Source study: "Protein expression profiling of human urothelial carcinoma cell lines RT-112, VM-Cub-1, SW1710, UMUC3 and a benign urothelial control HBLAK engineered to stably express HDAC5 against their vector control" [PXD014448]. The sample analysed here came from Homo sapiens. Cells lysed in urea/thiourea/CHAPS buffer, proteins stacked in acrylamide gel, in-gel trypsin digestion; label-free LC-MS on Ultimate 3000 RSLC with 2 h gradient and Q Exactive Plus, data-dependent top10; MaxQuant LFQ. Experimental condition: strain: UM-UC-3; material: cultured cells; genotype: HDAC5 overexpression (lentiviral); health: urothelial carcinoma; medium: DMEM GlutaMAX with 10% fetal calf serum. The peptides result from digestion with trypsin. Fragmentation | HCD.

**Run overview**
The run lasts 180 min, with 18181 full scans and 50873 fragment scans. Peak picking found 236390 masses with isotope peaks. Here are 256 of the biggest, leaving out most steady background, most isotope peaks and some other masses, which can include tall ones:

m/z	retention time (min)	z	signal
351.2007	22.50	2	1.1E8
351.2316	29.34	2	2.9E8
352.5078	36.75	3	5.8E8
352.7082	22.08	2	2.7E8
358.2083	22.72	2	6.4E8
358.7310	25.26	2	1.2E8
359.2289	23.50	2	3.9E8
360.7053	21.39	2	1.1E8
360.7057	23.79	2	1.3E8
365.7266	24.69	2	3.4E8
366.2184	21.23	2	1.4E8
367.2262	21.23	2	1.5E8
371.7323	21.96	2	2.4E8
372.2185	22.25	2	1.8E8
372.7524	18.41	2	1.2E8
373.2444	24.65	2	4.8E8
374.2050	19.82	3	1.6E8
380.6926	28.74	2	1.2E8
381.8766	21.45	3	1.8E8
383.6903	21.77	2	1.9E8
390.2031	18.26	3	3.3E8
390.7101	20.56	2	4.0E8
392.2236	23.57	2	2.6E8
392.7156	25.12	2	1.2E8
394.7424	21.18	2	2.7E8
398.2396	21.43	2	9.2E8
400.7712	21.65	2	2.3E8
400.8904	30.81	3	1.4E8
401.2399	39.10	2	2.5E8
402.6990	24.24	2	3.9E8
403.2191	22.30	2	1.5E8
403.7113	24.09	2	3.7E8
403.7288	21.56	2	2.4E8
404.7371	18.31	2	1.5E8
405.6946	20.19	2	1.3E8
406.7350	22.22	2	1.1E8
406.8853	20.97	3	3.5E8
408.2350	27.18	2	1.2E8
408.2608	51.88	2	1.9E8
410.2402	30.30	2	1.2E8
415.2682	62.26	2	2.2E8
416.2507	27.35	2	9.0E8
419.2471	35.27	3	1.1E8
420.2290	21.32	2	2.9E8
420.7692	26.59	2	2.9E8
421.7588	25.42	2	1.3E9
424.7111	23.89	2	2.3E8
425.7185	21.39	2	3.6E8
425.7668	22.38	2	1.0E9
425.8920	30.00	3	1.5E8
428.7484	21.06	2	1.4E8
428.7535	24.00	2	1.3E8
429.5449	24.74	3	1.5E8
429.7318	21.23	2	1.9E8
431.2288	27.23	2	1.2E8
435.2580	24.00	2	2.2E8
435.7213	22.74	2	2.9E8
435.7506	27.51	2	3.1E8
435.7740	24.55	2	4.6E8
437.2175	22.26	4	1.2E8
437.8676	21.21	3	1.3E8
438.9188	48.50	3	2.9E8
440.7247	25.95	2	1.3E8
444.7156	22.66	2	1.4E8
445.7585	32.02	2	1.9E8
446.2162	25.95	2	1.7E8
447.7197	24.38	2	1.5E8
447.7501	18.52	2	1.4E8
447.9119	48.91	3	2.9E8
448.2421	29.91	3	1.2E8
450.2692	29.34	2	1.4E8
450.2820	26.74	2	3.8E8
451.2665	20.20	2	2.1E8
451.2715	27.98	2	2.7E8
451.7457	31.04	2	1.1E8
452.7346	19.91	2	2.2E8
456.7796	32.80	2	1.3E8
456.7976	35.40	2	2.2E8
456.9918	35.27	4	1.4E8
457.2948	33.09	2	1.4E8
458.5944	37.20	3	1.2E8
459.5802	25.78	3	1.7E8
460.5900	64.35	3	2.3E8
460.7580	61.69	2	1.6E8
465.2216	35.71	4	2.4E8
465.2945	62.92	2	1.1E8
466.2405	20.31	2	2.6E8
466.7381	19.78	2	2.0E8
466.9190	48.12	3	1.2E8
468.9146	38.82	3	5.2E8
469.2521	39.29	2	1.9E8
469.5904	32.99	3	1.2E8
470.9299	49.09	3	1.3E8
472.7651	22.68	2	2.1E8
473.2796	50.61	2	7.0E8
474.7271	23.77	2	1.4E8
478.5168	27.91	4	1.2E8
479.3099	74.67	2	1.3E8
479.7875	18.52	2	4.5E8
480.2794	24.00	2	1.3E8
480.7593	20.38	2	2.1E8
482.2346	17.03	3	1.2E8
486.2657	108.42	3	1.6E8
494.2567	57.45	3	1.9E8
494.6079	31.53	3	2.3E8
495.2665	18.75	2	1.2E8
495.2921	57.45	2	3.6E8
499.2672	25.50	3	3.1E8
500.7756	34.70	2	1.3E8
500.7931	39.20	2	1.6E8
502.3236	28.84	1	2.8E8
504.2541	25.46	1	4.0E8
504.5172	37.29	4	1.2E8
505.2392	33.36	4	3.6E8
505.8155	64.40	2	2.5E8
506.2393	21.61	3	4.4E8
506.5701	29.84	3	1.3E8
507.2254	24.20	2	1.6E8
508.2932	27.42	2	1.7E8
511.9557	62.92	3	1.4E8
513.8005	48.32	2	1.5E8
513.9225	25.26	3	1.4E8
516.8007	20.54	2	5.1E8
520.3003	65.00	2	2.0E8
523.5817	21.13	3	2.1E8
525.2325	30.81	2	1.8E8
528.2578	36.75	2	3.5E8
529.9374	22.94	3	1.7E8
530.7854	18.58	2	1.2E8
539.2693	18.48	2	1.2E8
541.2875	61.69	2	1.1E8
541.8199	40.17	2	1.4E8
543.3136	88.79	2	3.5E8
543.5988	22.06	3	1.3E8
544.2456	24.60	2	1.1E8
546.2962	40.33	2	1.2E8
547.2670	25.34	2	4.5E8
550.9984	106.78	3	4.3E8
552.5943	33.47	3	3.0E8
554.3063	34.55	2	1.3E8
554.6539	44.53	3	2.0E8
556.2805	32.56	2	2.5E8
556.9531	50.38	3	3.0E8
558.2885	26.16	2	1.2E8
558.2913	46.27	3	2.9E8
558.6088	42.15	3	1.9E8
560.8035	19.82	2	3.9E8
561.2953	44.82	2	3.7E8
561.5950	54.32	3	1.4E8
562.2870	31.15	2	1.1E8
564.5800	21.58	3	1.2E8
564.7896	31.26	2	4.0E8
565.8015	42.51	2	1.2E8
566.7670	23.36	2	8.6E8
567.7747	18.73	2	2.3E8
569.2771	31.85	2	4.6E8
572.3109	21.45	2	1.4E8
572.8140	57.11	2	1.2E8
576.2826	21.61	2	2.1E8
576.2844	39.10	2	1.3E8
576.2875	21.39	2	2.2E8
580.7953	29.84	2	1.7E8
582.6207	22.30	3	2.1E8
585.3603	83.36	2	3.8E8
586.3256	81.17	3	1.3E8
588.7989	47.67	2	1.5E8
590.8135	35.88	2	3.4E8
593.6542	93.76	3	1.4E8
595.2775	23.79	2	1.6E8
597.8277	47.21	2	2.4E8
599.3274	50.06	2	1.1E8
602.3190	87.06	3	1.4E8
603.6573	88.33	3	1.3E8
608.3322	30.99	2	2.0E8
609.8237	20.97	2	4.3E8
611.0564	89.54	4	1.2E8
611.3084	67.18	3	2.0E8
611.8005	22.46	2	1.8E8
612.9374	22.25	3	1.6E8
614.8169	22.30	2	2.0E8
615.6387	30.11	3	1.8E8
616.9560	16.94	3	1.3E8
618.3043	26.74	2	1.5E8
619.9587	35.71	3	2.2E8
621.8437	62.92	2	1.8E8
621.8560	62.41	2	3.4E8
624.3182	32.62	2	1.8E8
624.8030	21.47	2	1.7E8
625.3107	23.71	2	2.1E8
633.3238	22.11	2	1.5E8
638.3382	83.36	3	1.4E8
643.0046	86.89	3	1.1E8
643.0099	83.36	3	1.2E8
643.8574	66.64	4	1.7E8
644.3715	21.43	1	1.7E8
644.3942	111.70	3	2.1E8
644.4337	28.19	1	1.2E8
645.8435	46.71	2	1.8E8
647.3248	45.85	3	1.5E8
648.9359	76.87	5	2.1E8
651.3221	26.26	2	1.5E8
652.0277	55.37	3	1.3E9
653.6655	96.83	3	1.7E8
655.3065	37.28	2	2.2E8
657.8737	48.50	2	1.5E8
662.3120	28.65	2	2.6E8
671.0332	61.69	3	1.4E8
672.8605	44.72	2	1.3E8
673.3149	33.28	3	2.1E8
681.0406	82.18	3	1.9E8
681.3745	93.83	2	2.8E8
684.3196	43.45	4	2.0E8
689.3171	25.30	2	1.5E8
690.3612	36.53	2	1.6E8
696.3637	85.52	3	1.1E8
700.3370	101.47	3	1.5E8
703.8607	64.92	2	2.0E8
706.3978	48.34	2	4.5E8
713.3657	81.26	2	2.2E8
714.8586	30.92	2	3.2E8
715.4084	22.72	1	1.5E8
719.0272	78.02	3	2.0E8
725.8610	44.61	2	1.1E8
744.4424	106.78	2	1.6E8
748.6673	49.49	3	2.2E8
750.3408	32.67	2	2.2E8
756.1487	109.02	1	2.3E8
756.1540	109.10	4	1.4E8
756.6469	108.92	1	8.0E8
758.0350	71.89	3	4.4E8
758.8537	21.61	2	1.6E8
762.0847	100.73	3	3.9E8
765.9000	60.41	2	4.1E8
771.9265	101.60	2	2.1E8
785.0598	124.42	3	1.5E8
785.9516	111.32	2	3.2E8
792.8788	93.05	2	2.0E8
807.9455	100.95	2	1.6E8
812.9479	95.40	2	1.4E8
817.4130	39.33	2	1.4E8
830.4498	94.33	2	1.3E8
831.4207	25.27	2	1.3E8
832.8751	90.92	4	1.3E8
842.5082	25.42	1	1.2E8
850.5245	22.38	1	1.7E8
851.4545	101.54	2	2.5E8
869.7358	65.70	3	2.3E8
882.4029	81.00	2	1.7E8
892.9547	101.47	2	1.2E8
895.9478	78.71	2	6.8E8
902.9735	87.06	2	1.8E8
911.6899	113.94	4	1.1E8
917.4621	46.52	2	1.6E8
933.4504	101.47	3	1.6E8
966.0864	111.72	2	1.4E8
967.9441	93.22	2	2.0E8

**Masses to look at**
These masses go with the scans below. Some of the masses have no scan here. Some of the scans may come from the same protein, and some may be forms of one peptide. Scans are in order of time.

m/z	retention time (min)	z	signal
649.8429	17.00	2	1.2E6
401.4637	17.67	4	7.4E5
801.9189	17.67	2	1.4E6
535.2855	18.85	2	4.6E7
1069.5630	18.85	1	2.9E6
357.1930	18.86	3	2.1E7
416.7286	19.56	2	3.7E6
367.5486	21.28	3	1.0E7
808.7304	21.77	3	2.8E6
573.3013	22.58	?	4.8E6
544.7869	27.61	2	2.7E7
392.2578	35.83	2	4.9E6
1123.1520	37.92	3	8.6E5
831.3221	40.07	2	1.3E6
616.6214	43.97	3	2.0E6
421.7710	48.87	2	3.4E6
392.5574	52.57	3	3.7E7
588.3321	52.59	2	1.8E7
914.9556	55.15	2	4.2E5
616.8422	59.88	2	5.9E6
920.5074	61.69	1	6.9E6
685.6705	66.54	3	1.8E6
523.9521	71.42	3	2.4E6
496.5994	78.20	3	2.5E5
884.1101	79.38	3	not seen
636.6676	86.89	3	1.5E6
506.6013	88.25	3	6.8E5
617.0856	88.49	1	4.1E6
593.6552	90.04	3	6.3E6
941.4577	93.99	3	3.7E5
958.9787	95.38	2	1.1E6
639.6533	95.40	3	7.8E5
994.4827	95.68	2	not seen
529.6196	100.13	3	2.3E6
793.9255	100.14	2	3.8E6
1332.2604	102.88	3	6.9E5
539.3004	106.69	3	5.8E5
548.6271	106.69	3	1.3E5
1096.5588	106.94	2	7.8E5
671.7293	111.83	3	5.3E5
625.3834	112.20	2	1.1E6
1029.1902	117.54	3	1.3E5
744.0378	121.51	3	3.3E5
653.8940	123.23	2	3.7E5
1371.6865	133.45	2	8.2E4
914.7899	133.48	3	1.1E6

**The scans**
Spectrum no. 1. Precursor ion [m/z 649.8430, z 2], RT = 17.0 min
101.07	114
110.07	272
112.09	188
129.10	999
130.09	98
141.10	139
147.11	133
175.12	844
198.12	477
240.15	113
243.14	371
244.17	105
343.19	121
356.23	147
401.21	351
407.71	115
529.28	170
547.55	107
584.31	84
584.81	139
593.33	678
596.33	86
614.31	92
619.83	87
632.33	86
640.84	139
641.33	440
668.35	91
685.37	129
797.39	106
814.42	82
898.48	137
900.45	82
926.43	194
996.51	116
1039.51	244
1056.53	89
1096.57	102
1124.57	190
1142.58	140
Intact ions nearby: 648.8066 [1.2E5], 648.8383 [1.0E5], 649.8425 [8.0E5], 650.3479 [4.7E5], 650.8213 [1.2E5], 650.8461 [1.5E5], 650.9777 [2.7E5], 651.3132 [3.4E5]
Proposed peptide: [+57.0215]-GKLEEQRPER, 70%
From: Translationally-controlled tumor protein (TPT1, P13693), if the peptide is right
Matched peaks:
* 175.12 = y(1)
* 401.21 = y(3)
* 685.37 = y(5)
* 343.19 = y(5)++
* 814.42 = y(6)
* 407.71 = y(6)++
* 1056.53 = y(8)
* 243.14 = b(2)
* 356.23 = b(3)
* 614.31 = b(5)
* 898.48 = b(7)
* 1124.57 = b(9)
* 668.35 = y(5)-NH3
* 797.39 = y(6)-NH3
* 926.43 = y(7)-NH3
* 1039.51 = y(8)-NH3
* 584.31 = y(9)-NH3++
* 1096.57 = a(9)
* 640.84 = prec-H2O++
* 641.33 = prec-NH3++
* 101.07 = imm(Q)
* 112.09 = imm(R-NH3)

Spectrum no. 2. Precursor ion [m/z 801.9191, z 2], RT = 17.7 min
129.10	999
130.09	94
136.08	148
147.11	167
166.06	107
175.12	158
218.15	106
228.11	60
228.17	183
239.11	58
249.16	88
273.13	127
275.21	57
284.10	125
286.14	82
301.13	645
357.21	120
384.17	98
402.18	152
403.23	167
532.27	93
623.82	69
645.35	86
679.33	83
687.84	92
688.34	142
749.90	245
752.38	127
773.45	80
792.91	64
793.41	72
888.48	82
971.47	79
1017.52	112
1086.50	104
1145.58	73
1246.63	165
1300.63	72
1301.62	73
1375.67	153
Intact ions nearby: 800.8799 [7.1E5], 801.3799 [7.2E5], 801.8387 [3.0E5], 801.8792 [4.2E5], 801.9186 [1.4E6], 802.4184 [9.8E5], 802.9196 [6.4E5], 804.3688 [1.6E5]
Proposed peptide: VKETQEDKLEGGAAK, 99%
From: Band 4.1-like protein 2 (EPB41L2, O43491)
Matched peaks:
* 147.11 = y(1)
* 218.15 = y(2)
* 403.23 = y(5)
* 532.27 = y(6)
* 645.35 = y(7)
* 773.45 = y(8)
* 888.48 = y(9)
* 1017.52 = y(10)
* 1145.58 = y(11)
* 1246.63 = y(12)
* 623.82 = y(12)++
* 1375.67 = y(13)
* 688.34 = y(13)++
* 752.38 = y(14)++
* 228.17 = b(2)
* 357.21 = b(3)
* 129.10 = y(1)-H2O
* 130.09 = y(1)-NH3
* 679.33 = y(13)-H2O++
* 792.91 = prec-H2O++
* 793.41 = prec-NH3++

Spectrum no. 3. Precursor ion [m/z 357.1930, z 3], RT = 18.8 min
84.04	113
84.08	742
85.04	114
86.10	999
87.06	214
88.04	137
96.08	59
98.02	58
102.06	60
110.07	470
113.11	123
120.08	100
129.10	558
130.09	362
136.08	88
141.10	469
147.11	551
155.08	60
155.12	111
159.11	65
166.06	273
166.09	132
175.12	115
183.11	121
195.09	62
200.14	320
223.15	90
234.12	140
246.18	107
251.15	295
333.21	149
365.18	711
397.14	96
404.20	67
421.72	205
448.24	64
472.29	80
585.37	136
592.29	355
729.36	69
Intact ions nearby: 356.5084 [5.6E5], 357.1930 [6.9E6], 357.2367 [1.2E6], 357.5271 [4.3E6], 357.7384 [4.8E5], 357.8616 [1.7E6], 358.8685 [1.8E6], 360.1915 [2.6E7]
Proposed peptide: NIIHGSDSVK, 99%
From: Nucleoside diphosphate kinase B (NME2, P22392) (or a close relative)
Matched peaks:
* 147.11 = y(1)
* 246.18 = y(2)
* 333.21 = y(3)
* 448.24 = y(4)
* 592.29 = y(6)
* 729.36 = y(7)
* 365.18 = y(7)++
* 421.72 = y(8)++
* 129.10 = y(1)-H2O
* 130.09 = y(1)-NH3
* 87.06 = a(1)
* 200.14 = a(2)
* 195.09 = internal HG
* 223.15 = internal IH-CO
* 251.15 = internal IH
* 397.14 = internal HGSD
* 84.08 = imm(K-NH3)
* 86.10 = imm(L/I)
* 88.04 = imm(D)
* 110.07 = imm(H)

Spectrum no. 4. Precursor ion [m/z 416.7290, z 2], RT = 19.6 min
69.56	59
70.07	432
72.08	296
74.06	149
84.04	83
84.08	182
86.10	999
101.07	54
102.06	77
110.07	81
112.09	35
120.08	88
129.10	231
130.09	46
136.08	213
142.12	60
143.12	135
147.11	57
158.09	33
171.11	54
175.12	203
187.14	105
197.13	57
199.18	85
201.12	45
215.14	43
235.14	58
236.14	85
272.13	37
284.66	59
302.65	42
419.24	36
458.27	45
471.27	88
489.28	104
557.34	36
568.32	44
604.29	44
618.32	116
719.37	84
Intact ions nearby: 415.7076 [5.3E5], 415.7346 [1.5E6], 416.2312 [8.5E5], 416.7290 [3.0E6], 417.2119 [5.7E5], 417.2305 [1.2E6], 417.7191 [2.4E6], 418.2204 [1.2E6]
Proposed peptide: LTESINR, 98%
From: DNA replication licensing factor MCM3 (MCM3, P25205)
Matched peaks:
* 175.12 = y(1)
* 489.28 = y(4)
* 618.32 = y(5)
* 719.37 = y(6)
* 215.14 = b(2)
* 158.09 = y(1)-NH3
* 272.13 = y(2)-NH3
* 471.27 = y(4)-H2O
* 236.14 = y(4)-H2O++
* 197.13 = b(2)-H2O
* 187.14 = a(2)
* 201.12 = internal SI
* 74.06 = imm(T)
* 84.04 = imm(E-H2O)
* 86.10 = imm(L/I)
* 102.06 = imm(E)
* 112.09 = imm(R-NH3)

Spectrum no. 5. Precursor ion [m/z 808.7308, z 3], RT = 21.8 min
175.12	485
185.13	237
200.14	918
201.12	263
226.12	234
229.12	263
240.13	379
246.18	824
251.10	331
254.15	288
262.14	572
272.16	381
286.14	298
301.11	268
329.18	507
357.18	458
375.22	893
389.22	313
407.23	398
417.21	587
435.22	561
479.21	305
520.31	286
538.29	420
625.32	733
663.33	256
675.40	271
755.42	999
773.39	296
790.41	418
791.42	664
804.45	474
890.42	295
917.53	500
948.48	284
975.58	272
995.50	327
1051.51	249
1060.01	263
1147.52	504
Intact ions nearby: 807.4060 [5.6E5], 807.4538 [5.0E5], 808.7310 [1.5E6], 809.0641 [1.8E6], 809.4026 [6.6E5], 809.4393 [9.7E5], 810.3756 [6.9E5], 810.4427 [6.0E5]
Proposed peptide: no peptide assigned

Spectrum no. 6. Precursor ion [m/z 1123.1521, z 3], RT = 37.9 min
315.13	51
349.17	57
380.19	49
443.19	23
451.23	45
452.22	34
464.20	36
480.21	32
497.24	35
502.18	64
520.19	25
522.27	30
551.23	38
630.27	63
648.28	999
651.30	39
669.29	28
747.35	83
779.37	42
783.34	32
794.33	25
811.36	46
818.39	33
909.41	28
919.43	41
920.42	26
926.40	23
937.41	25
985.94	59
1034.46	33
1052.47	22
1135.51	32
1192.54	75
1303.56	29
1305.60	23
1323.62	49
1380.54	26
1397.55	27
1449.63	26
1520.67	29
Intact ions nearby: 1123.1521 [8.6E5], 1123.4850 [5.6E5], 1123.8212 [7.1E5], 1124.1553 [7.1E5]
Proposed peptide: NAEQN[+0.9840]GPVDGQGDNPGPQAAEQGTDTAVPSDSDK, 90%
From: Heat shock 70 kDa protein 4 (HSPA4, P34932)
Matched peaks:
* 349.17 = y(3)
* 464.20 = y(4)
* 551.23 = y(5)
* 648.28 = y(6)
* 747.35 = y(7)
* 818.39 = y(8)
* 919.43 = y(9)
* 1034.46 = y(10)
* 1135.51 = y(11)
* 1192.54 = y(12)
* 1449.63 = y(14)
* 1520.67 = y(15)
* 985.94 = y(20)++
* 315.13 = b(3)
* 443.19 = b(4)
* 811.36 = b(8)
* 1397.55 = b(14)
* 630.27 = y(6)-H2O
* 1303.56 = y(13)-NH3
* 794.33 = b(8)-NH3
* 1380.54 = b(14)-NH3
* 380.19 = internal PGPQ
* 451.23 = internal PGPQA
* 497.24 = internal PVDGQ
* 502.18 = internal PSDSD
* 522.27 = internal PGPQAA

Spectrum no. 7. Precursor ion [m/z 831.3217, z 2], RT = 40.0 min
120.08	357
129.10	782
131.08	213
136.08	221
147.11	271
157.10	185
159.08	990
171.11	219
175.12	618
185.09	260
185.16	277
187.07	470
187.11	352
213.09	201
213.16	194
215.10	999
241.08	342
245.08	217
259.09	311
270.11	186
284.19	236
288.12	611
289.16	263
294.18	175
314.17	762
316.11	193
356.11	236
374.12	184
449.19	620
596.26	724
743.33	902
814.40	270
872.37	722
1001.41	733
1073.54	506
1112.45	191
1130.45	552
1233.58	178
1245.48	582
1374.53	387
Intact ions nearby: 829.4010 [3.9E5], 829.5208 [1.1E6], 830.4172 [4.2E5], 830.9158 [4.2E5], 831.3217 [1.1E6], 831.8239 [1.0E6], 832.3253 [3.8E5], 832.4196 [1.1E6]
Proposed peptide: TGEEDEEEFFC[+57.0215]NR, 99%
From: E3 SUMO-protein ligase RanBP2 (RANBP2, P49792)
Matched peaks:
* 175.12 = y(1)
* 289.16 = y(2)
* 449.19 = y(3)
* 596.26 = y(4)
* 743.33 = y(5)
* 872.37 = y(6)
* 1001.41 = y(7)
* 1130.45 = y(8)
* 1245.48 = y(9)
* 1374.53 = y(10)
* 159.08 = b(2)
* 288.12 = b(3)
* 1112.45 = y(8)-H2O
* 270.11 = b(3)-H2O
* 131.08 = a(2)
* 187.07 = internal GE
* 241.08 = internal EE-H2O
* 245.08 = internal ED
* 259.09 = internal EE
* 316.11 = internal GEE
* 356.11 = internal EED-H2O
* 374.12 = internal EED
* 120.08 = imm(F)

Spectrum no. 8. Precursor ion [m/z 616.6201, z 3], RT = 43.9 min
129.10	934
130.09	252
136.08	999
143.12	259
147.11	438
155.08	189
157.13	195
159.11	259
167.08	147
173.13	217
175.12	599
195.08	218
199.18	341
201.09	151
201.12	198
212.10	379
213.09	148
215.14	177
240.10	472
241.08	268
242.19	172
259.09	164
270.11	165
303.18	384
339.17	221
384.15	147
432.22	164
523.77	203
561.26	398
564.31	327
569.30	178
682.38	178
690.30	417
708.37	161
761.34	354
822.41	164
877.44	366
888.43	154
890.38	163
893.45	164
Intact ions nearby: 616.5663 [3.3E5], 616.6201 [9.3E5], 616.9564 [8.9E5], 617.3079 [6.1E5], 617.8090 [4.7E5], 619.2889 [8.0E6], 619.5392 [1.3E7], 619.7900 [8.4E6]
Proposed peptide: ESLKELEEEAEEEQR, 99%
From: Phosducin-like protein 3 (PDCL3, Q9H2J4)
Matched peaks:
* 175.12 = y(1)
* 303.18 = y(2)
* 432.22 = y(3)
* 561.26 = y(4)
* 690.30 = y(5)
* 761.34 = y(6)
* 890.38 = y(7)
* 569.30 = b(5)-H2O
* 682.38 = b(6)-H2O

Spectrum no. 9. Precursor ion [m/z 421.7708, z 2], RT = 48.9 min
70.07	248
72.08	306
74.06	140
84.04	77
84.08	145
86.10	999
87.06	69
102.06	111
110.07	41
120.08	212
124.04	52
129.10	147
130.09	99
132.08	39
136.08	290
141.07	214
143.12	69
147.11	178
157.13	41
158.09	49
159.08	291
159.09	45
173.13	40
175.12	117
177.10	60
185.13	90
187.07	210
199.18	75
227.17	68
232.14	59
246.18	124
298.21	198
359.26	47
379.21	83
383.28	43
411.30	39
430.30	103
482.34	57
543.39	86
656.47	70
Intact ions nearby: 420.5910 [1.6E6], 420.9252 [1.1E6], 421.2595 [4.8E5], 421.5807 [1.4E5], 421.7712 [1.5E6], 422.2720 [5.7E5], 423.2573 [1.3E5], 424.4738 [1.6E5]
Proposed peptide: GELLALVK, 99%
From: CDK5 regulatory subunit-associated protein 3 (CDK5RAP3, Q96JB5)
Matched peaks:
* 147.11 = y(1)
* 246.18 = y(2)
* 359.26 = y(3)
* 430.30 = y(4)
* 543.39 = y(5)
* 656.47 = y(6)
* 187.07 = b(2)
* 129.10 = y(1)-H2O
* 130.09 = y(1)-NH3
* 159.08 = a(2)
* 157.13 = internal LA-CO
* 185.13 = internal LA
* 199.18 = internal LL-CO
* 227.17 = internal LL
* 298.21 = internal LLA
* 411.30 = internal LLAL
* 72.08 = imm(V)
* 84.04 = imm(E-H2O)
* 84.08 = imm(K-NH3)
* 86.10 = imm(L/I)
* 102.06 = imm(E)

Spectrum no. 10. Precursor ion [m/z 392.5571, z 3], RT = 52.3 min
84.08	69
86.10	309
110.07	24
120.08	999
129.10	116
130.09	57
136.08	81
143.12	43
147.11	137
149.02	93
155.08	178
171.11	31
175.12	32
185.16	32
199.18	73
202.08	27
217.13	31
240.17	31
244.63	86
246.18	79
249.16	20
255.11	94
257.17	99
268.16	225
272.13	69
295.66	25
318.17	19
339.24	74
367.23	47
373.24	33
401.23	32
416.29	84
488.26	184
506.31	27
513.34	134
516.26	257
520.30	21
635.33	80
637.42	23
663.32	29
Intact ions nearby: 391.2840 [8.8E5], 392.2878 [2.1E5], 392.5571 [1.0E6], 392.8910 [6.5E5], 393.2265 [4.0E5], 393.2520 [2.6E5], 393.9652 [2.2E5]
Proposed peptide: DRPFFPGLVK, 99%
From: Nucleoside diphosphate kinase B (NME2, P22392) (or a close relative)
Matched peaks:
* 147.11 = y(1)
* 246.18 = y(2)
* 416.29 = y(4)
* 513.34 = y(5)
* 257.17 = y(5)++
* 272.13 = b(2)
* 516.26 = b(4)
* 663.32 = b(5)
* 129.10 = y(1)-H2O
* 130.09 = y(1)-NH3
* 255.11 = b(2)-NH3
* 488.26 = a(4)
* 635.33 = a(5)
* 143.12 = internal GL-CO
* 155.08 = internal PG
* 171.11 = internal GL
* 268.16 = internal PGL
* 367.23 = internal PGLV
* 401.23 = internal RPF
* 84.08 = imm(K-NH3)
* 86.10 = imm(L/I)
* 120.08 = imm(F)

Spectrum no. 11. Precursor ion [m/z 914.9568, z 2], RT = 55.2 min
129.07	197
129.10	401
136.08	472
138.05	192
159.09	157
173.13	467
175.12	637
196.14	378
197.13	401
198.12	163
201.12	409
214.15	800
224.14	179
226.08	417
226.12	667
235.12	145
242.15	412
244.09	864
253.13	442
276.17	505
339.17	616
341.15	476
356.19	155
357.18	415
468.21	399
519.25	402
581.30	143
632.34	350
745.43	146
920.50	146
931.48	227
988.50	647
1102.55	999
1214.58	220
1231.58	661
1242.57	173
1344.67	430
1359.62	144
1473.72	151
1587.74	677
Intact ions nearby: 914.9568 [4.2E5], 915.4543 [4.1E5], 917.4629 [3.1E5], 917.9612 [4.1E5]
Proposed peptide: QINELENGGEILNETR, 99%
From: Glutamyl-tRNA(Gln) amidotransferase subunit B, mitochondrial (GATB, O75879)
Matched peaks:
* 175.12 = y(1)
* 276.17 = y(2)
* 519.25 = y(4)
* 632.34 = y(5)
* 745.43 = y(6)
* 931.48 = y(8)
* 988.50 = y(9)
* 1102.55 = y(10)
* 1231.58 = y(11)
* 1344.67 = y(12)
* 1473.72 = y(13)
* 1587.74 = y(14)
* 242.15 = b(2)
* 356.19 = b(3)
* 1214.58 = y(11)-NH3
* 224.14 = b(2)-H2O
* 339.17 = b(3)-NH3
* 468.21 = b(4)-NH3
* 581.30 = b(5)-NH3
* 214.15 = a(2)
* 226.08 = internal NE-H2O
* 244.09 = internal NE
* 357.18 = internal INE

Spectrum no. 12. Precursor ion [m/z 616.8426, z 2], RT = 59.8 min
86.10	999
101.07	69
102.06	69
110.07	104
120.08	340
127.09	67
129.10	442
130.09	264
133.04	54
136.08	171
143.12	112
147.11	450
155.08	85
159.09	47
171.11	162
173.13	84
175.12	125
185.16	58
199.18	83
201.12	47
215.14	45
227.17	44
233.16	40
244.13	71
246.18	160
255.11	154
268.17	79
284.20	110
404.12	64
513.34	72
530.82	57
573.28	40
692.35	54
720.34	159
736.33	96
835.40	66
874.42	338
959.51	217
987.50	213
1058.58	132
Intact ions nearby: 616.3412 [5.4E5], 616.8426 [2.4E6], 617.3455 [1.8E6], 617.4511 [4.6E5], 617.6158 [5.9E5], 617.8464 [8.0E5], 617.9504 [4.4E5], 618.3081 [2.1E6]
Relative to scan 10, the neutral mass is about 57.02 Da heavier. Recurring here: scan 10's y(1), y(2) and y(5). Moved by the same mass: scan 10's b(4) to 573.28, b(5) to 720.34.
Proposed peptide: [+57.0215]-DRPFFPGLVK, 60% / D[+57.0215]RPFFPGLVK, 5%
Same sequence; the site is what is uncertain.
From: Nucleoside diphosphate kinase B (NME2, P22392) (or a close relative), if the peptide is right
Matched peaks for the first candidate:
* 147.11 = y(1)
* 246.18 = y(2)
* 513.34 = y(5)
* 530.82 = y(9)++
* 573.28 = b(4)
* 720.34 = b(5)
* 874.42 = b(7)
* 987.50 = b(8)
* 129.10 = y(1)-H2O
* 130.09 = y(1)-NH3
* 692.35 = a(5)
* 959.51 = a(8)
* 127.09 = internal PG-CO
* 143.12 = internal GL-CO
* 155.08 = internal PG
* 171.11 = internal GL
* 268.17 = internal PGL
* 86.10 = imm(L/I)
* 120.08 = imm(F)

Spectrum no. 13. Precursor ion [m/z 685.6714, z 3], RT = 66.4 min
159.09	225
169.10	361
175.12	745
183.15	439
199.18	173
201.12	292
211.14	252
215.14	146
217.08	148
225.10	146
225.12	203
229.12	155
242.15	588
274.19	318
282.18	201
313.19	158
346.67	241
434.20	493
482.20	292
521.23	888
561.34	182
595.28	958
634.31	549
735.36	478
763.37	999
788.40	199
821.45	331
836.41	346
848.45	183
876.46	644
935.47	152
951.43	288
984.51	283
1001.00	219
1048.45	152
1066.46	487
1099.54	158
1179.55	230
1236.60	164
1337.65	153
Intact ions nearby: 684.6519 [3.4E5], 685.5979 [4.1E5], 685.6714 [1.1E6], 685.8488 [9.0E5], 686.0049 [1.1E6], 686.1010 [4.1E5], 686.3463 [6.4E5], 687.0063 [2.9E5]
Proposed peptide: HSQELPAILDDTTLSGSDR, 99%
From: Condensin complex subunit 1 (NCAPD2, Q15021)
Matched peaks:
* 175.12 = y(1)
* 434.20 = y(4)
* 521.23 = y(5)
* 634.31 = y(6)
* 735.36 = y(7)
* 836.41 = y(8)
* 951.43 = y(9)
* 1066.46 = y(10)
* 1179.55 = y(11)
* 225.10 = b(2)
* 482.20 = b(4)
* 595.28 = b(5)
* 346.67 = b(6)++
* 763.37 = b(7)
* 876.46 = b(8)
* 1048.45 = y(10)-H2O
* 169.10 = internal PA
* 183.15 = internal LP-CO
* 201.12 = internal LS
* 211.14 = internal LP
* 215.14 = internal TL
* 217.08 = internal DT
* 229.12 = internal LD
* 282.18 = internal LPA

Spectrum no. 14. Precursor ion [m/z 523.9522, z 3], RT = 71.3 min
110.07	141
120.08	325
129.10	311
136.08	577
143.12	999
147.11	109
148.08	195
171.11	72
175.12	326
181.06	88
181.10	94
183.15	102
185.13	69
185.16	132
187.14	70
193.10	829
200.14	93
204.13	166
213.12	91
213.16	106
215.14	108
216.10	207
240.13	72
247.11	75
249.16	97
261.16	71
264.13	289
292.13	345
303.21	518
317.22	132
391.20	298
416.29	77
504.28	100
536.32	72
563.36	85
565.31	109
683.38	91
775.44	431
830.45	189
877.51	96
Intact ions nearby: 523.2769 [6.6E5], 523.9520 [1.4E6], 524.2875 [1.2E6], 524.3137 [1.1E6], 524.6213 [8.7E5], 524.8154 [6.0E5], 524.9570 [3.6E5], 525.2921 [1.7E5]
Proposed peptide: [+57.0215]-YAVLYQPLFDKR, 70%
From: Nucleosome assembly protein 1-like 1 (NAP1L1, P55209), if the peptide is right
Matched peaks:
* 175.12 = y(1)
* 303.21 = y(2)
* 565.31 = y(4)
* 775.44 = y(6)
* 292.13 = b(2)
* 391.20 = b(3)
* 504.28 = b(4)
* 193.10 = a(1)
* 264.13 = a(2)
* 143.12 = internal AV-CO
* 171.11 = internal AV
* 185.16 = internal VL-CO
* 213.16 = internal VL
* 261.16 = internal LF
* 120.08 = imm(F)
* 136.08 = imm(Y)

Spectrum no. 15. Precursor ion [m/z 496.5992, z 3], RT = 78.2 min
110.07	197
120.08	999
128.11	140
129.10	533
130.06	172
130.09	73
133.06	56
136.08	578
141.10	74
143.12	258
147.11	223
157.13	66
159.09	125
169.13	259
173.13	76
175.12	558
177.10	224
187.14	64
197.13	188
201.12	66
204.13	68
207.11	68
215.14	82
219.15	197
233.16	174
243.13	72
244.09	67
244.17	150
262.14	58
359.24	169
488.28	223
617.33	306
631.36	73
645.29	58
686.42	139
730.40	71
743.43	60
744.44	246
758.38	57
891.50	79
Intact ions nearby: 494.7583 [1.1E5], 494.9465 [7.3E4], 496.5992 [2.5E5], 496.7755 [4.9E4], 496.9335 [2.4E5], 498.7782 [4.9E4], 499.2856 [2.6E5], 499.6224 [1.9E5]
Proposed peptide: KE[+57.0215]WSGLLEELAR, 45% / [+57.0215]-KEWSGLLEELAR, 20%
Same sequence; the site is what is uncertain.
From: ATP-dependent 6-phosphofructokinase, platelet type (PFKP, Q01813), if the peptide is right
Matched peaks for the first candidate:
* 175.12 = y(1)
* 359.24 = y(3)
* 488.28 = y(4)
* 617.33 = y(5)
* 730.40 = y(6)
* 645.29 = b(5)
* 758.38 = b(6)
* 159.09 = imm(W)

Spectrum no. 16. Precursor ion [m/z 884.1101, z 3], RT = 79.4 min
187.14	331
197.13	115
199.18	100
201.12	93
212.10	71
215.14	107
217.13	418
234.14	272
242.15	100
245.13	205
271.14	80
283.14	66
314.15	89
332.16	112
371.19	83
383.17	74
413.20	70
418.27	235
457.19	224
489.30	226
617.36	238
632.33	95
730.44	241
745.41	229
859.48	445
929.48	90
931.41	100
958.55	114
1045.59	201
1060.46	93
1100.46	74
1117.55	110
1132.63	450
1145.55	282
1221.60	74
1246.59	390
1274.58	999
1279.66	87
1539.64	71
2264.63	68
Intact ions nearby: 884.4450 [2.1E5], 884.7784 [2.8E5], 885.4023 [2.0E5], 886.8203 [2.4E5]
Proposed peptide: LTESINRDSEEPFSSVEIQAALSK, 99%
From: DNA replication licensing factor MCM3 (MCM3, P25205)
Matched peaks:
* 234.14 = y(2)
* 418.27 = y(4)
* 489.30 = y(5)
* 617.36 = y(6)
* 730.44 = y(7)
* 859.48 = y(8)
* 958.55 = y(9)
* 1045.59 = y(10)
* 1132.63 = y(11)
* 1279.66 = y(12)
* 215.14 = b(2)
* 929.48 = b(8)
* 1145.55 = b(10)
* 1274.58 = b(11)
* 201.12 = y(4)-NH3++
* 197.13 = b(2)-H2O
* 413.20 = b(4)-H2O
* 187.14 = a(2)
* 1117.55 = a(10)
* 1246.59 = a(11)
* 217.13 = internal PF-CO
* 242.15 = internal IQ
* 245.13 = internal PF
* 271.14 = internal QAA
* 314.15 = internal PFS-H2O
* 332.16 = internal PFS
* 371.19 = internal EIQ

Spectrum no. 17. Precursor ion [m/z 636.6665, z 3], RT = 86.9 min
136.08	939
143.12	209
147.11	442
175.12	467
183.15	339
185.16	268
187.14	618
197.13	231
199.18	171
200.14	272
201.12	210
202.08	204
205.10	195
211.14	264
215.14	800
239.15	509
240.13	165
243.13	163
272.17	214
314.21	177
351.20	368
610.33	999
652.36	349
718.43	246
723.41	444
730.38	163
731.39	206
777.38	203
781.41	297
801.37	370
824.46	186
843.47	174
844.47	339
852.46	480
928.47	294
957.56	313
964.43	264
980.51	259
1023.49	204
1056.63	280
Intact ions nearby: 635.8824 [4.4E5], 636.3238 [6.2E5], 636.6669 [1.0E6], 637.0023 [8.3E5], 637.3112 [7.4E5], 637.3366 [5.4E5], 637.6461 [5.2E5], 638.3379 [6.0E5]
Proposed peptide: [+57.0215]-VRPAELEQFESTIGFK, 35% / VRPAE[+57.0215]LEQFESTIGFK, 10%
Same sequence; the site is what is uncertain.
From: Band 4.1-like protein 2 (EPB41L2, O43491), if the peptide is right
Matched peaks for the first candidate:
* 147.11 = y(1)
* 351.20 = y(3)
* 652.36 = y(6)
* 781.41 = y(7)
* 928.47 = y(8)
* 610.33 = b(5)
* 723.41 = b(6)
* 852.46 = b(7)
* 980.51 = b(8)
* 824.46 = a(7)

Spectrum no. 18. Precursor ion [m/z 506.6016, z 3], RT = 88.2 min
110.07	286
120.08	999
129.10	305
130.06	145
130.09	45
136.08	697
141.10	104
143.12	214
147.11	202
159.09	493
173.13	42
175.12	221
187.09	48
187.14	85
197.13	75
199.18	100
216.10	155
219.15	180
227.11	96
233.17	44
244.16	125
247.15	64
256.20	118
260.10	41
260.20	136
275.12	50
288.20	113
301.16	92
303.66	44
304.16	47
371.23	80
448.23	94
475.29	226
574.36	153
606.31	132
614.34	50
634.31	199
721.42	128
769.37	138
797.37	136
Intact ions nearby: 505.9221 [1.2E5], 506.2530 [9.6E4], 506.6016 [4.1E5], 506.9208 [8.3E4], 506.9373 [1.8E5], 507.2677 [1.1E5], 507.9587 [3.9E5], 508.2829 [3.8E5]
Proposed peptide: [+57.0215]-SRFWYFVSQLK, 70%
From: Large ribosomal subunit protein eL20 (RPL18A, Q02543), if the peptide is right
Matched peaks:
* 147.11 = y(1)
* 260.20 = y(2)
* 475.29 = y(4)
* 574.36 = y(5)
* 721.42 = y(6)
* 301.16 = b(2)
* 448.23 = b(3)
* 634.31 = b(4)
* 797.37 = b(5)
* 129.10 = y(1)-H2O
* 130.09 = y(1)-NH3
* 371.23 = y(3)-NH3
* 606.31 = a(4)
* 769.37 = a(5)
* 216.10 = internal SQ
* 120.08 = imm(F)
* 136.08 = imm(Y)
* 159.09 = imm(W)

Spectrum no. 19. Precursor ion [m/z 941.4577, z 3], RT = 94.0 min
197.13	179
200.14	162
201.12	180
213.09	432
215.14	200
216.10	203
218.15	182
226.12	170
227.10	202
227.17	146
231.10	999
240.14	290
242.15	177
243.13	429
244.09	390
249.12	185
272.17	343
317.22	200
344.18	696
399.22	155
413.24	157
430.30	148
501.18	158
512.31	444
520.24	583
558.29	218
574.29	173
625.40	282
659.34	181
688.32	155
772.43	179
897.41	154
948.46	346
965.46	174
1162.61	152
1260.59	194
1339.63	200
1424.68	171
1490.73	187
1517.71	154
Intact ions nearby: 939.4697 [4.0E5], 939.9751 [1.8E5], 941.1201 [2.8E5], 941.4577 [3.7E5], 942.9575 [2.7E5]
Proposed peptide: EIVDM[+15.9949]KNTAVTTIQTSDQEFDYKK selected as M+2, 35% / EIVDM[+15.9949]KN[+0.9840]TAVTTIQTSDQEFDYKK selected as M+1, 10%
Either deamidation, or the instrument picked a heavier isotope.
From: Myosin-IIIa (MYO3A, Q8NEV4), if the peptide is right
Matched peaks for the first candidate:
* 1260.59 = y(10)
* 243.13 = b(2)
* 215.14 = a(2)

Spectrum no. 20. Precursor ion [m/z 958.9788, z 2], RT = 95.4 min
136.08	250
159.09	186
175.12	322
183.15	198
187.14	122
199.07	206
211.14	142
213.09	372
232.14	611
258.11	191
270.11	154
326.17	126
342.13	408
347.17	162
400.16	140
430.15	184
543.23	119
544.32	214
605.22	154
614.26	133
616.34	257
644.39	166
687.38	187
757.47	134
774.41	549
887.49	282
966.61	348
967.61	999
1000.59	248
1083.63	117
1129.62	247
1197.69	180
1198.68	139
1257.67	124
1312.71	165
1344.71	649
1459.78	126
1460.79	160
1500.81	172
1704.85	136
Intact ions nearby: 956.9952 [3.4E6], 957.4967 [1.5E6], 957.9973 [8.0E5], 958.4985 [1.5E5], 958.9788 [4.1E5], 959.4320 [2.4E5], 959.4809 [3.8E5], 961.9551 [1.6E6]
Proposed peptide: DTAEGVSQELISAGLVDGR, 99%
From: Serine/threonine-protein kinase OSR1 (OXSR1, O95747)
Matched peaks:
* 175.12 = y(1)
* 232.14 = y(2)
* 347.17 = y(3)
* 616.34 = y(6)
* 687.38 = y(7)
* 774.41 = y(8)
* 887.49 = y(9)
* 1000.59 = y(10)
* 1129.62 = y(11)
* 1257.67 = y(12)
* 1344.71 = y(13)
* 1500.81 = y(15)
* 199.07 = b(2)-H2O
* 270.11 = b(3)-H2O
* 258.11 = internal QE

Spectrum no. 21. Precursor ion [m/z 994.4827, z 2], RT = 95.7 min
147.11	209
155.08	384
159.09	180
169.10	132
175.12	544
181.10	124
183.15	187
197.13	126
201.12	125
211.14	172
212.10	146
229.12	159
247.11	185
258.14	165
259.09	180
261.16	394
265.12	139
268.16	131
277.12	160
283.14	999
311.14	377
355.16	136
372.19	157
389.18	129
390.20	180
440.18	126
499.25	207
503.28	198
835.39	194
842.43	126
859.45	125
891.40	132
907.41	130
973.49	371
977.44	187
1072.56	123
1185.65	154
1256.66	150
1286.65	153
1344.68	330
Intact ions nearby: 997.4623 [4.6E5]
Proposed peptide: YFEEYALVNQDILENK, 99%
From: DNA primase small subunit (PRIM1, P49642)
Matched peaks:
* 147.11 = y(1)
* 261.16 = y(2)
* 390.20 = y(3)
* 503.28 = y(4)
* 859.45 = y(7)
* 973.49 = y(8)
* 1072.56 = y(9)
* 1185.65 = y(10)
* 1256.66 = y(11)
* 311.14 = b(2)
* 440.18 = b(3)
* 372.19 = y(3)-H2O
* 842.43 = y(7)-NH3
* 283.14 = a(2)
* 201.12 = internal DI-CO
* 229.12 = internal DI
* 259.09 = internal EE
* 277.12 = internal FE

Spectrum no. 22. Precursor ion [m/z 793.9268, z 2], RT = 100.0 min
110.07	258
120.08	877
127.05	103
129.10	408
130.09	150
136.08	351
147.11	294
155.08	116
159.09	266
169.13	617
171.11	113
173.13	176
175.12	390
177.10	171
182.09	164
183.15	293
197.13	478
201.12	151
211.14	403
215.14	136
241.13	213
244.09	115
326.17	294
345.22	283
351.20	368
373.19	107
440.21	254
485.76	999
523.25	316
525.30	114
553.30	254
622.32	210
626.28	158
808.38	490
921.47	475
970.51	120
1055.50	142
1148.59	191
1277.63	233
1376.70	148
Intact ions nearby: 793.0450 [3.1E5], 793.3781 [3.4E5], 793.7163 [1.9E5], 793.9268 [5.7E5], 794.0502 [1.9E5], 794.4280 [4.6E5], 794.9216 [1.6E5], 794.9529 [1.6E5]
Proposed peptide: IPVENILGEVGDGFK, 99%
From: Complex I assembly factor ACAD9, mitochondrial (ACAD9, Q9H845)
Matched peaks:
* 147.11 = y(1)
* 351.20 = y(3)
* 523.25 = y(5)
* 622.32 = y(6)
* 808.38 = y(8)
* 921.47 = y(9)
* 1148.59 = y(11)
* 1277.63 = y(12)
* 1376.70 = y(13)
* 211.14 = b(2)
* 553.30 = b(5)
* 129.10 = y(1)-H2O
* 130.09 = y(1)-NH3
* 183.15 = a(2)
* 525.30 = a(5)
* 169.13 = internal PV-CO
* 171.11 = internal LG
* 197.13 = internal PV
* 244.09 = internal EN
* 326.17 = internal PVE
* 440.21 = internal PVEN
* 120.08 = imm(F)

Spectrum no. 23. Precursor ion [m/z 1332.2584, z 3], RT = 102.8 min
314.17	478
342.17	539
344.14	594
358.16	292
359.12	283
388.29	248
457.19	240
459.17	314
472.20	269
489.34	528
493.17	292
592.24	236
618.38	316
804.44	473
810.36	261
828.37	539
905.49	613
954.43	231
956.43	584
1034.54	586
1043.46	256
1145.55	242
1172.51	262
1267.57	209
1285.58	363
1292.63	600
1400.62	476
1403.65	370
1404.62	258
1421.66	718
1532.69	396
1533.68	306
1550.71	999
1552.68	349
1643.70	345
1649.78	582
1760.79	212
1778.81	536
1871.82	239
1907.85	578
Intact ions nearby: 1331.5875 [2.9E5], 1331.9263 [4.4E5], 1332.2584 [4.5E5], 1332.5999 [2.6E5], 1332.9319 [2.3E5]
Proposed peptide: [+42.0106]-MADIDNKEQSELDQDLDDVEEVEEEETGEETKLK, 70% / MADIDNK[+42.0106]EQSELDQDLDDVEEVEEEETGEETKLK, 20%
Same sequence; the site is what is uncertain.
From: Nucleosome assembly protein 1-like 1 (NAP1L1, P55209)
Matched peaks for the first candidate:
* 388.29 = y(3)
* 489.34 = y(4)
* 618.38 = y(5)
* 804.44 = y(7)
* 905.49 = y(8)
* 1034.54 = y(9)
* 1292.63 = y(11)
* 1421.66 = y(12)
* 1649.78 = y(14)
* 1778.81 = y(15)
* 1145.55 = y(10)-H2O
* 1403.65 = y(12)-H2O
* 1404.62 = y(12)-NH3
* 1760.79 = y(15)-H2O
* 344.14 = internal DID
* 359.12 = internal DQD
* 459.17 = internal DLDD
* 472.20 = internal LDQD

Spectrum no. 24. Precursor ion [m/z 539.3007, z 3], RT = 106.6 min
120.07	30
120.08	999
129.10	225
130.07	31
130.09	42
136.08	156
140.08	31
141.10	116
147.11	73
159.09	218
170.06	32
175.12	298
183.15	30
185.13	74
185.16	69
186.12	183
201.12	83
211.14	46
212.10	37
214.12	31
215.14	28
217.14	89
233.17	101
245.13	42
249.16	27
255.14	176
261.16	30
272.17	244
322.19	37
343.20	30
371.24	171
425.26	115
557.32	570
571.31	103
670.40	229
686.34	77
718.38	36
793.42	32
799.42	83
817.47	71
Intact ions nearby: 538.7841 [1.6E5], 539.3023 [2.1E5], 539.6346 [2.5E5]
Proposed peptide: DIKAEELFLWVPR, 99%
From: Actin-histidine N-methyltransferase (SETD3, Q86TU7)
Matched peaks:
* 175.12 = y(1)
* 272.17 = y(2)
* 371.24 = y(3)
* 186.12 = y(3)++
* 557.32 = y(4)
* 670.40 = y(5)
* 817.47 = y(6)
* 686.34 = b(6)
* 799.42 = b(7)
* 255.14 = y(2)-NH3
* 201.12 = a(2)
* 233.17 = internal LF-CO
* 261.16 = internal LF
* 120.08 = imm(F)
* 159.09 = imm(W)

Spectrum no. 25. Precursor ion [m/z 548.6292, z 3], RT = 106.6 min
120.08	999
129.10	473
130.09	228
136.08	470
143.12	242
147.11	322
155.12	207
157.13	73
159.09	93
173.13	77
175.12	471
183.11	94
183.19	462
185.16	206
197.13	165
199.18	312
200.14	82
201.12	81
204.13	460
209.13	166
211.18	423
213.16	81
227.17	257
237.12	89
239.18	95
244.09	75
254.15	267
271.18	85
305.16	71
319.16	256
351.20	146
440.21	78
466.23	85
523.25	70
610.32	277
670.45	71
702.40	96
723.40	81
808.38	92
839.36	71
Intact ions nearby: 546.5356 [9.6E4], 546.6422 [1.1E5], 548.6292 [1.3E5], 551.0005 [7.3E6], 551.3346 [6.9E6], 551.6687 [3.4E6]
Relative to scan 22, this peptide measures about 57.03 Da heavier. Recurring here: that scan's y(1), y(3), y(5) and y(8). Shifted by that mass: that scan's b(5) to 610.32.
Proposed peptide: [+57.0215]-IPVENILGEVGDGFK, 70%
From: Complex I assembly factor ACAD9, mitochondrial (ACAD9, Q9H845), if the peptide is right
Matched peaks:
* 147.11 = y(1)
* 351.20 = y(3)
* 466.23 = y(4)
* 523.25 = y(5)
* 808.38 = y(8)
* 610.32 = b(5)
* 723.40 = b(6)
* 129.10 = y(1)-H2O
* 130.09 = y(1)-NH3
* 143.12 = a(1)
* 440.21 = internal PVEN
* 120.08 = imm(F)

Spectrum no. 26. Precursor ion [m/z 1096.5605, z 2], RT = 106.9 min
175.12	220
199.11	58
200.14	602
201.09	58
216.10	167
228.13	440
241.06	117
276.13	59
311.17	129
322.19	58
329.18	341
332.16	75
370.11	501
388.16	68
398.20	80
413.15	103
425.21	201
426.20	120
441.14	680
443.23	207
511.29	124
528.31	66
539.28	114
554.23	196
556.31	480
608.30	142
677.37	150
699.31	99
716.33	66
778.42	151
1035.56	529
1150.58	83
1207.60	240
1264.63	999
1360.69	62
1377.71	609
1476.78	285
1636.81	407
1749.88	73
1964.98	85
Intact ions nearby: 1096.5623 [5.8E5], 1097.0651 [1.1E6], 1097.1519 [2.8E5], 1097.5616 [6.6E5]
Proposed peptide: [+57.0215]-GITNLC[+57.0215]VIGGDGSLTGANLFR, 25% / [+57.0215]-GITNLC[+57.0215]VIGGDGSLTGANIFR, 25%
I/L variants: identical fragment masses.
From: ATP-dependent 6-phosphofructokinase, platelet type (PFKP, Q01813) (or a close relative), if the peptide is right
Matched peaks for the first candidate:
* 175.12 = y(1)
* 322.19 = y(2)
* 677.37 = y(6)
* 778.42 = y(7)
* 1035.56 = y(10)
* 1150.58 = y(11)
* 1207.60 = y(12)
* 1264.63 = y(13)
* 1377.71 = y(14)
* 1476.78 = y(15)
* 1636.81 = y(16)
* 1749.88 = y(17)
* 1964.98 = y(19)
* 228.13 = b(2)
* 329.18 = b(3)
* 443.23 = b(4)
* 556.31 = b(5)
* 716.33 = b(6)
* 1360.69 = y(14)-NH3
* 311.17 = b(3)-H2O
* 425.21 = b(4)-H2O
* 426.20 = b(4)-NH3
* 539.28 = b(5)-NH3
* 699.31 = b(6)-NH3
* 200.14 = a(2)
* 528.31 = a(5)
* 216.10 = internal TN
* 388.16 = internal NLC[+57.0215]

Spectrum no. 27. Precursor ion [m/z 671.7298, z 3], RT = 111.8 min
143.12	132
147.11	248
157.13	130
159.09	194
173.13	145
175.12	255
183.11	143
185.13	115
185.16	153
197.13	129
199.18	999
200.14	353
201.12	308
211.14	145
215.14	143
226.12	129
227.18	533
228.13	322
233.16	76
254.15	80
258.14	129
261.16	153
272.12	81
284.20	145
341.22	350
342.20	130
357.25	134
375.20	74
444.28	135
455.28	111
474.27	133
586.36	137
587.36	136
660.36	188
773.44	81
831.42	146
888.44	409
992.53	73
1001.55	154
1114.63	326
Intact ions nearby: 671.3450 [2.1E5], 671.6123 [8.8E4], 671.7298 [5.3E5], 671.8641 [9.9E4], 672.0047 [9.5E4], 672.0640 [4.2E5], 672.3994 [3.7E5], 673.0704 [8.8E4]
Proposed peptide: LLNILGLIFKGPAASTQEK, 90%
From: Condensin complex subunit 1 (NCAPD2, Q15021)
Matched peaks:
* 147.11 = y(1)
* 831.42 = y(8)
* 888.44 = y(9)
* 227.18 = b(2)
* 341.22 = b(3)
* 258.14 = y(2)-H2O
* 199.18 = a(2)
* 226.12 = internal GPA
* 284.20 = internal ILG

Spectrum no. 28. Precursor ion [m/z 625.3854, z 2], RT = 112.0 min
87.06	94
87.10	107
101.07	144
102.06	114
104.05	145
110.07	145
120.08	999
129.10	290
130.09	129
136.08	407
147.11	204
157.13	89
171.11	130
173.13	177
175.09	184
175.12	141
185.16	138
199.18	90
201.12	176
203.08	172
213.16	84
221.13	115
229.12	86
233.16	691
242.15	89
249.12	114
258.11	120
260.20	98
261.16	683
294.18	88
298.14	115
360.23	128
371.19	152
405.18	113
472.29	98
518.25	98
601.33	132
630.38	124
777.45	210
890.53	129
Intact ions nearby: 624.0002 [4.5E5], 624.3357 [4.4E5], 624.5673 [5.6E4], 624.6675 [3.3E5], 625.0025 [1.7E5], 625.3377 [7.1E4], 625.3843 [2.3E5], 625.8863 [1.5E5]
Proposed peptide: LFVLFGAEILK, 90%
From: Transaldolase (TALDO1, P37837)
Matched peaks:
* 147.11 = y(1)
* 260.20 = y(2)
* 630.38 = y(6)
* 777.45 = y(7)
* 890.53 = y(8)
* 261.16 = b(2)
* 360.23 = b(3)
* 129.10 = y(1)-H2O
* 130.09 = y(1)-NH3
* 233.16 = a(2)
* 185.16 = internal VL-CO
* 213.16 = internal VL
* 258.11 = internal GAE
* 371.19 = internal GAEI
* 405.18 = internal FGAE
* 102.06 = imm(E)
* 120.08 = imm(F)

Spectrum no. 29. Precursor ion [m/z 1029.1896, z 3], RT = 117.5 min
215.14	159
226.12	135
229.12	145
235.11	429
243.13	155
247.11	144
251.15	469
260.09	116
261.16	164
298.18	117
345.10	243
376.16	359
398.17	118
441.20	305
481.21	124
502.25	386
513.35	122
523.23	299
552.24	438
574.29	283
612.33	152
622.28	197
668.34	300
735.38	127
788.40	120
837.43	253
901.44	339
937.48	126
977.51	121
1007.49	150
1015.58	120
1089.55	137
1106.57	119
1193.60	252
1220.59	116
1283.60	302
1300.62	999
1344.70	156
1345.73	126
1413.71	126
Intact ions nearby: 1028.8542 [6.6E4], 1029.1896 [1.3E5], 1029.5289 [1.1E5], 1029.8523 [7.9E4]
Proposed peptide: SFYTAIAQAFLSNEKLPNLEC[+57.0215]IQNANK selected as M+1, 75% / SFYTAIAQAFLSN[+0.9840]EKLPNLEC[+57.0215]IQNANK, 10%
From: E3 ubiquitin-protein ligase UBR5 (UBR5, O95071)
Matched peaks for the first candidate:
* 261.16 = y(2)
* 574.29 = y(5)
* 1089.55 = y(9)
* 1300.62 = y(11)
* 1413.71 = y(12)
* 235.11 = b(2)
* 398.17 = b(3)
* 1283.60 = y(11)-NH3
* 481.21 = b(4)-H2O
* 552.24 = b(5)-H2O

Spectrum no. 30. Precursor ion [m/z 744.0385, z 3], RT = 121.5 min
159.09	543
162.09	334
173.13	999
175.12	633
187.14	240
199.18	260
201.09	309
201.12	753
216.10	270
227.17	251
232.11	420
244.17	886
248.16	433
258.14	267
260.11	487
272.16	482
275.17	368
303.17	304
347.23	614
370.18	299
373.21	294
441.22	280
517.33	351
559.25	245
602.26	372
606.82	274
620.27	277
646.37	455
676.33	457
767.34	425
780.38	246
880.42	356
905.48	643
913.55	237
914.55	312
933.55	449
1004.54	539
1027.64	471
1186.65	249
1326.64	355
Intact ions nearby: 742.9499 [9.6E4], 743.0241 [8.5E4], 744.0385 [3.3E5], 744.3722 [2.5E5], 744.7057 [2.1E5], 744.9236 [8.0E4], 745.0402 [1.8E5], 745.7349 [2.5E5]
Proposed peptide: [+57.0215]-TLTSC[+57.0215]FLSC[+57.0215]VVC[+57.0215]VEGIVTK, 70%
From: DNA replication licensing factor MCM3 (MCM3, P25205), if the peptide is right
Matched peaks:
* 248.16 = y(2)
* 347.23 = y(3)
* 517.33 = y(5)
* 646.37 = y(6)
* 905.48 = y(8)
* 1004.54 = y(9)
* 272.16 = b(2)
* 373.21 = b(3)
* 620.27 = b(5)
* 767.34 = b(6)
* 880.42 = b(7)
* 602.26 = b(5)-H2O
* 244.17 = a(2)

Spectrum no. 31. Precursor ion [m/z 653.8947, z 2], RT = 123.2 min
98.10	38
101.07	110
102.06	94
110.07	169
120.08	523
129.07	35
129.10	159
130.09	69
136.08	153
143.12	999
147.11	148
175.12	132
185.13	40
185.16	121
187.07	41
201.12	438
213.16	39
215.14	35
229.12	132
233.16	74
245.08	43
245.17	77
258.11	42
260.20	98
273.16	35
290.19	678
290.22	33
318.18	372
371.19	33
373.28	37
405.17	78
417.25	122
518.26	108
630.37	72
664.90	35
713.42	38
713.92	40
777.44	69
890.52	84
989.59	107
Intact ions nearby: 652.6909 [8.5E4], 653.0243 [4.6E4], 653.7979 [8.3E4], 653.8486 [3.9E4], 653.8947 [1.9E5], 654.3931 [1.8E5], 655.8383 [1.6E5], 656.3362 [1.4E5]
Against scan 28, the neutral mass is about 57.02 Da heavier. Shared peaks include scan 28's y(1), y(2), y(6), y(7) and y(8). Moved by the same mass: that scan's b(2) to 318.18, b(3) to 417.25.
Proposed peptide: [+57.0215]-LFVLFGAEILK, 70%
From: Transaldolase (TALDO1, P37837), if the peptide is right
Matched peaks:
* 147.11 = y(1)
* 260.20 = y(2)
* 373.28 = y(3)
* 630.37 = y(6)
* 777.44 = y(7)
* 890.52 = y(8)
* 989.59 = y(9)
* 318.18 = b(2)
* 417.25 = b(3)
* 129.10 = y(1)-H2O
* 130.09 = y(1)-NH3
* 143.12 = a(1)
* 290.19 = a(2)
* 101.07 = internal GA-CO
* 129.07 = internal GA
* 185.16 = internal VL-CO
* 213.16 = internal VL
* 258.11 = internal GAE
* 371.19 = internal GAEI
* 405.17 = internal FGAE
* 102.06 = imm(E)
* 120.08 = imm(F)

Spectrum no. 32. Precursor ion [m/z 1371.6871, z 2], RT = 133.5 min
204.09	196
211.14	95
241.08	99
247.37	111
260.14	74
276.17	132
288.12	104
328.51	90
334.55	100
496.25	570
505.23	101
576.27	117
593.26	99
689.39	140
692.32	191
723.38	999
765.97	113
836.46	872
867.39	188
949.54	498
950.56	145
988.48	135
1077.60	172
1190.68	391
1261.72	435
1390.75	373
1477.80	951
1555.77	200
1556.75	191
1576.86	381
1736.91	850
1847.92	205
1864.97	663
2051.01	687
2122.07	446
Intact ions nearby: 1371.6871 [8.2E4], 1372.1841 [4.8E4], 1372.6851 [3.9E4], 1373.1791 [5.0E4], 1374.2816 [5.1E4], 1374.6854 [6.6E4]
Proposed peptide: VFSSEAAWQC[+57.0215]VSEALQILGGLGYTR, 99%
From: Complex I assembly factor ACAD9, mitochondrial (ACAD9, Q9H845)
Matched peaks:
* 276.17 = y(2)
* 496.25 = y(4)
* 723.38 = y(7)
* 836.46 = y(8)
* 949.54 = y(9)
* 1077.60 = y(10)
* 1190.68 = y(11)
* 1261.72 = y(12)
* 1390.75 = y(13)
* 1477.80 = y(14)
* 1576.86 = y(15)
* 1736.91 = y(16)
* 1864.97 = y(17)
* 2051.01 = y(18)
* 2122.07 = y(19)
* 692.32 = b(7)
* 1847.92 = y(17)-NH3
* 288.12 = internal SEA

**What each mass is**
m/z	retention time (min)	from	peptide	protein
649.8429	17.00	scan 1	[+57.0215]-GKLEEQRPER (uncertain)	TPT1, if the peptide is right
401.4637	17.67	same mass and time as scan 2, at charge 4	VKETQEDKLEGGAAK	EPB41L2
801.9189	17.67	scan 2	VKETQEDKLEGGAAK	EPB41L2
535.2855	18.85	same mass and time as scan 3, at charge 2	NIIHGSDSVK	NME2 (or a close relative)
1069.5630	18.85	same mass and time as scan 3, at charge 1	NIIHGSDSVK	NME2 (or a close relative)
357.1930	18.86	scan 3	NIIHGSDSVK	NME2 (or a close relative)
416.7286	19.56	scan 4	LTESINR	MCM3
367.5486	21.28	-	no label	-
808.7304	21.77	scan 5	no label	-
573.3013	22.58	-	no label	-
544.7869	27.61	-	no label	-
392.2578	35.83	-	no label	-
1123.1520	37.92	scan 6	NAEQN[+0.9840]GPVDGQGDNPGPQAAEQGTDTAVPSDSDK	HSPA4
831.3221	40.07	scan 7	TGEEDEEEFFC[+57.0215]NR	RANBP2
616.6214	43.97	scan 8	ESLKELEEEAEEEQR	PDCL3
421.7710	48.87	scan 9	GELLALVK	CDK5RAP3
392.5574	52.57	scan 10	DRPFFPGLVK	NME2 (or a close relative)
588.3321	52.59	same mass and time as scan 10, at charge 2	DRPFFPGLVK	NME2 (or a close relative)
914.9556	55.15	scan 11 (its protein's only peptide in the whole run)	QINELENGGEILNETR	GATB (rests on one peptide)
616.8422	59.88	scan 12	[+57.0215]-DRPFFPGLVK (uncertain)	NME2 (or a close relative), if the peptide is right
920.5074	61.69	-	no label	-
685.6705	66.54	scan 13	HSQELPAILDDTTLSGSDR	NCAPD2
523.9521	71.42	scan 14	[+57.0215]-YAVLYQPLFDKR (uncertain)	NAP1L1, if the peptide is right
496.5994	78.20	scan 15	KE[+57.0215]WSGLLEELAR (only a guess)	PFKP, if the peptide is right
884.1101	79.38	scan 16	LTESINRDSEEPFSSVEIQAALSK	MCM3
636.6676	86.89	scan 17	[+57.0215]-VRPAELEQFESTIGFK (only a guess)	EPB41L2, if the peptide is right
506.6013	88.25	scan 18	[+57.0215]-SRFWYFVSQLK (uncertain)	RPL18A, if the peptide is right
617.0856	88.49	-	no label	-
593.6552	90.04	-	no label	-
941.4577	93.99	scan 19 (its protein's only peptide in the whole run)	EIVDM[+15.9949]KNTAVTTIQTSDQEFDYKK selected as M+2 (only a guess)	MYO3A, if the peptide is right (rests on one peptide)
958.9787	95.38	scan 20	DTAEGVSQELISAGLVDGR	OXSR1
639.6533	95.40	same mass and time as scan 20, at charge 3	DTAEGVSQELISAGLVDGR	OXSR1
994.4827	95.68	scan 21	YFEEYALVNQDILENK	PRIM1
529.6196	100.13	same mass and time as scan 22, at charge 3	IPVENILGEVGDGFK	ACAD9
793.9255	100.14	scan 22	IPVENILGEVGDGFK	ACAD9
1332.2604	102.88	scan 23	[+42.0106]-MADIDNKEQSELDQDLDDVEEVEEEETGEETKLK (site uncertain)	NAP1L1
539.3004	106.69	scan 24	DIKAEELFLWVPR	SETD3
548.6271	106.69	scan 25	[+57.0215]-IPVENILGEVGDGFK (uncertain)	ACAD9, if the peptide is right
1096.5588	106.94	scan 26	[+57.0215]-GITNLC[+57.0215]VIGGDGSLTGANLFR (only a guess)	PFKP (or a close relative), if the peptide is right
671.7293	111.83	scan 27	LLNILGLIFKGPAASTQEK	NCAPD2
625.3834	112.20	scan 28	LFVLFGAEILK	TALDO1
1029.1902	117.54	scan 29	SFYTAIAQAFLSNEKLPNLEC[+57.0215]IQNANK selected as M+1 (modification uncertain)	UBR5
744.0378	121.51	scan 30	[+57.0215]-TLTSC[+57.0215]FLSC[+57.0215]VVC[+57.0215]VEGIVTK (uncertain)	MCM3, if the peptide is right
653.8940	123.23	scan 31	[+57.0215]-LFVLFGAEILK (uncertain)	TALDO1, if the peptide is right
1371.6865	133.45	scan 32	VFSSEAAWQC[+57.0215]VSEALQILGGLGYTR	ACAD9
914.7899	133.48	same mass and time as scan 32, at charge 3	VFSSEAAWQC[+57.0215]VSEALQILGGLGYTR	ACAD9

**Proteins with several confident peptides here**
- Scans 3 and 10: 2 peptides of Nucleoside diphosphate kinase B (NME2, P22392). These scans cover residues 57-66 and 115-124 of its 152 residues. Each could also come from a close relative. Scan 12 may belong here too.
- Scans 4 and 16: 2 peptides of DNA replication licensing factor MCM3 (MCM3, P25205). These scans cover residues 768-791 of its 808 residues. Scan 30 may belong here too.
- Scans 13 and 27: 2 peptides of Condensin complex subunit 1 (NCAPD2, Q15021). These scans cover residues 92-110 and 562-580 of its 1401 residues.
- Scans 22 and 32: 2 peptides of Complex I assembly factor ACAD9, mitochondrial (ACAD9, Q9H845). These scans cover residues 280-294 and 384-408 of its 621 residues. Scan 25 may belong here too.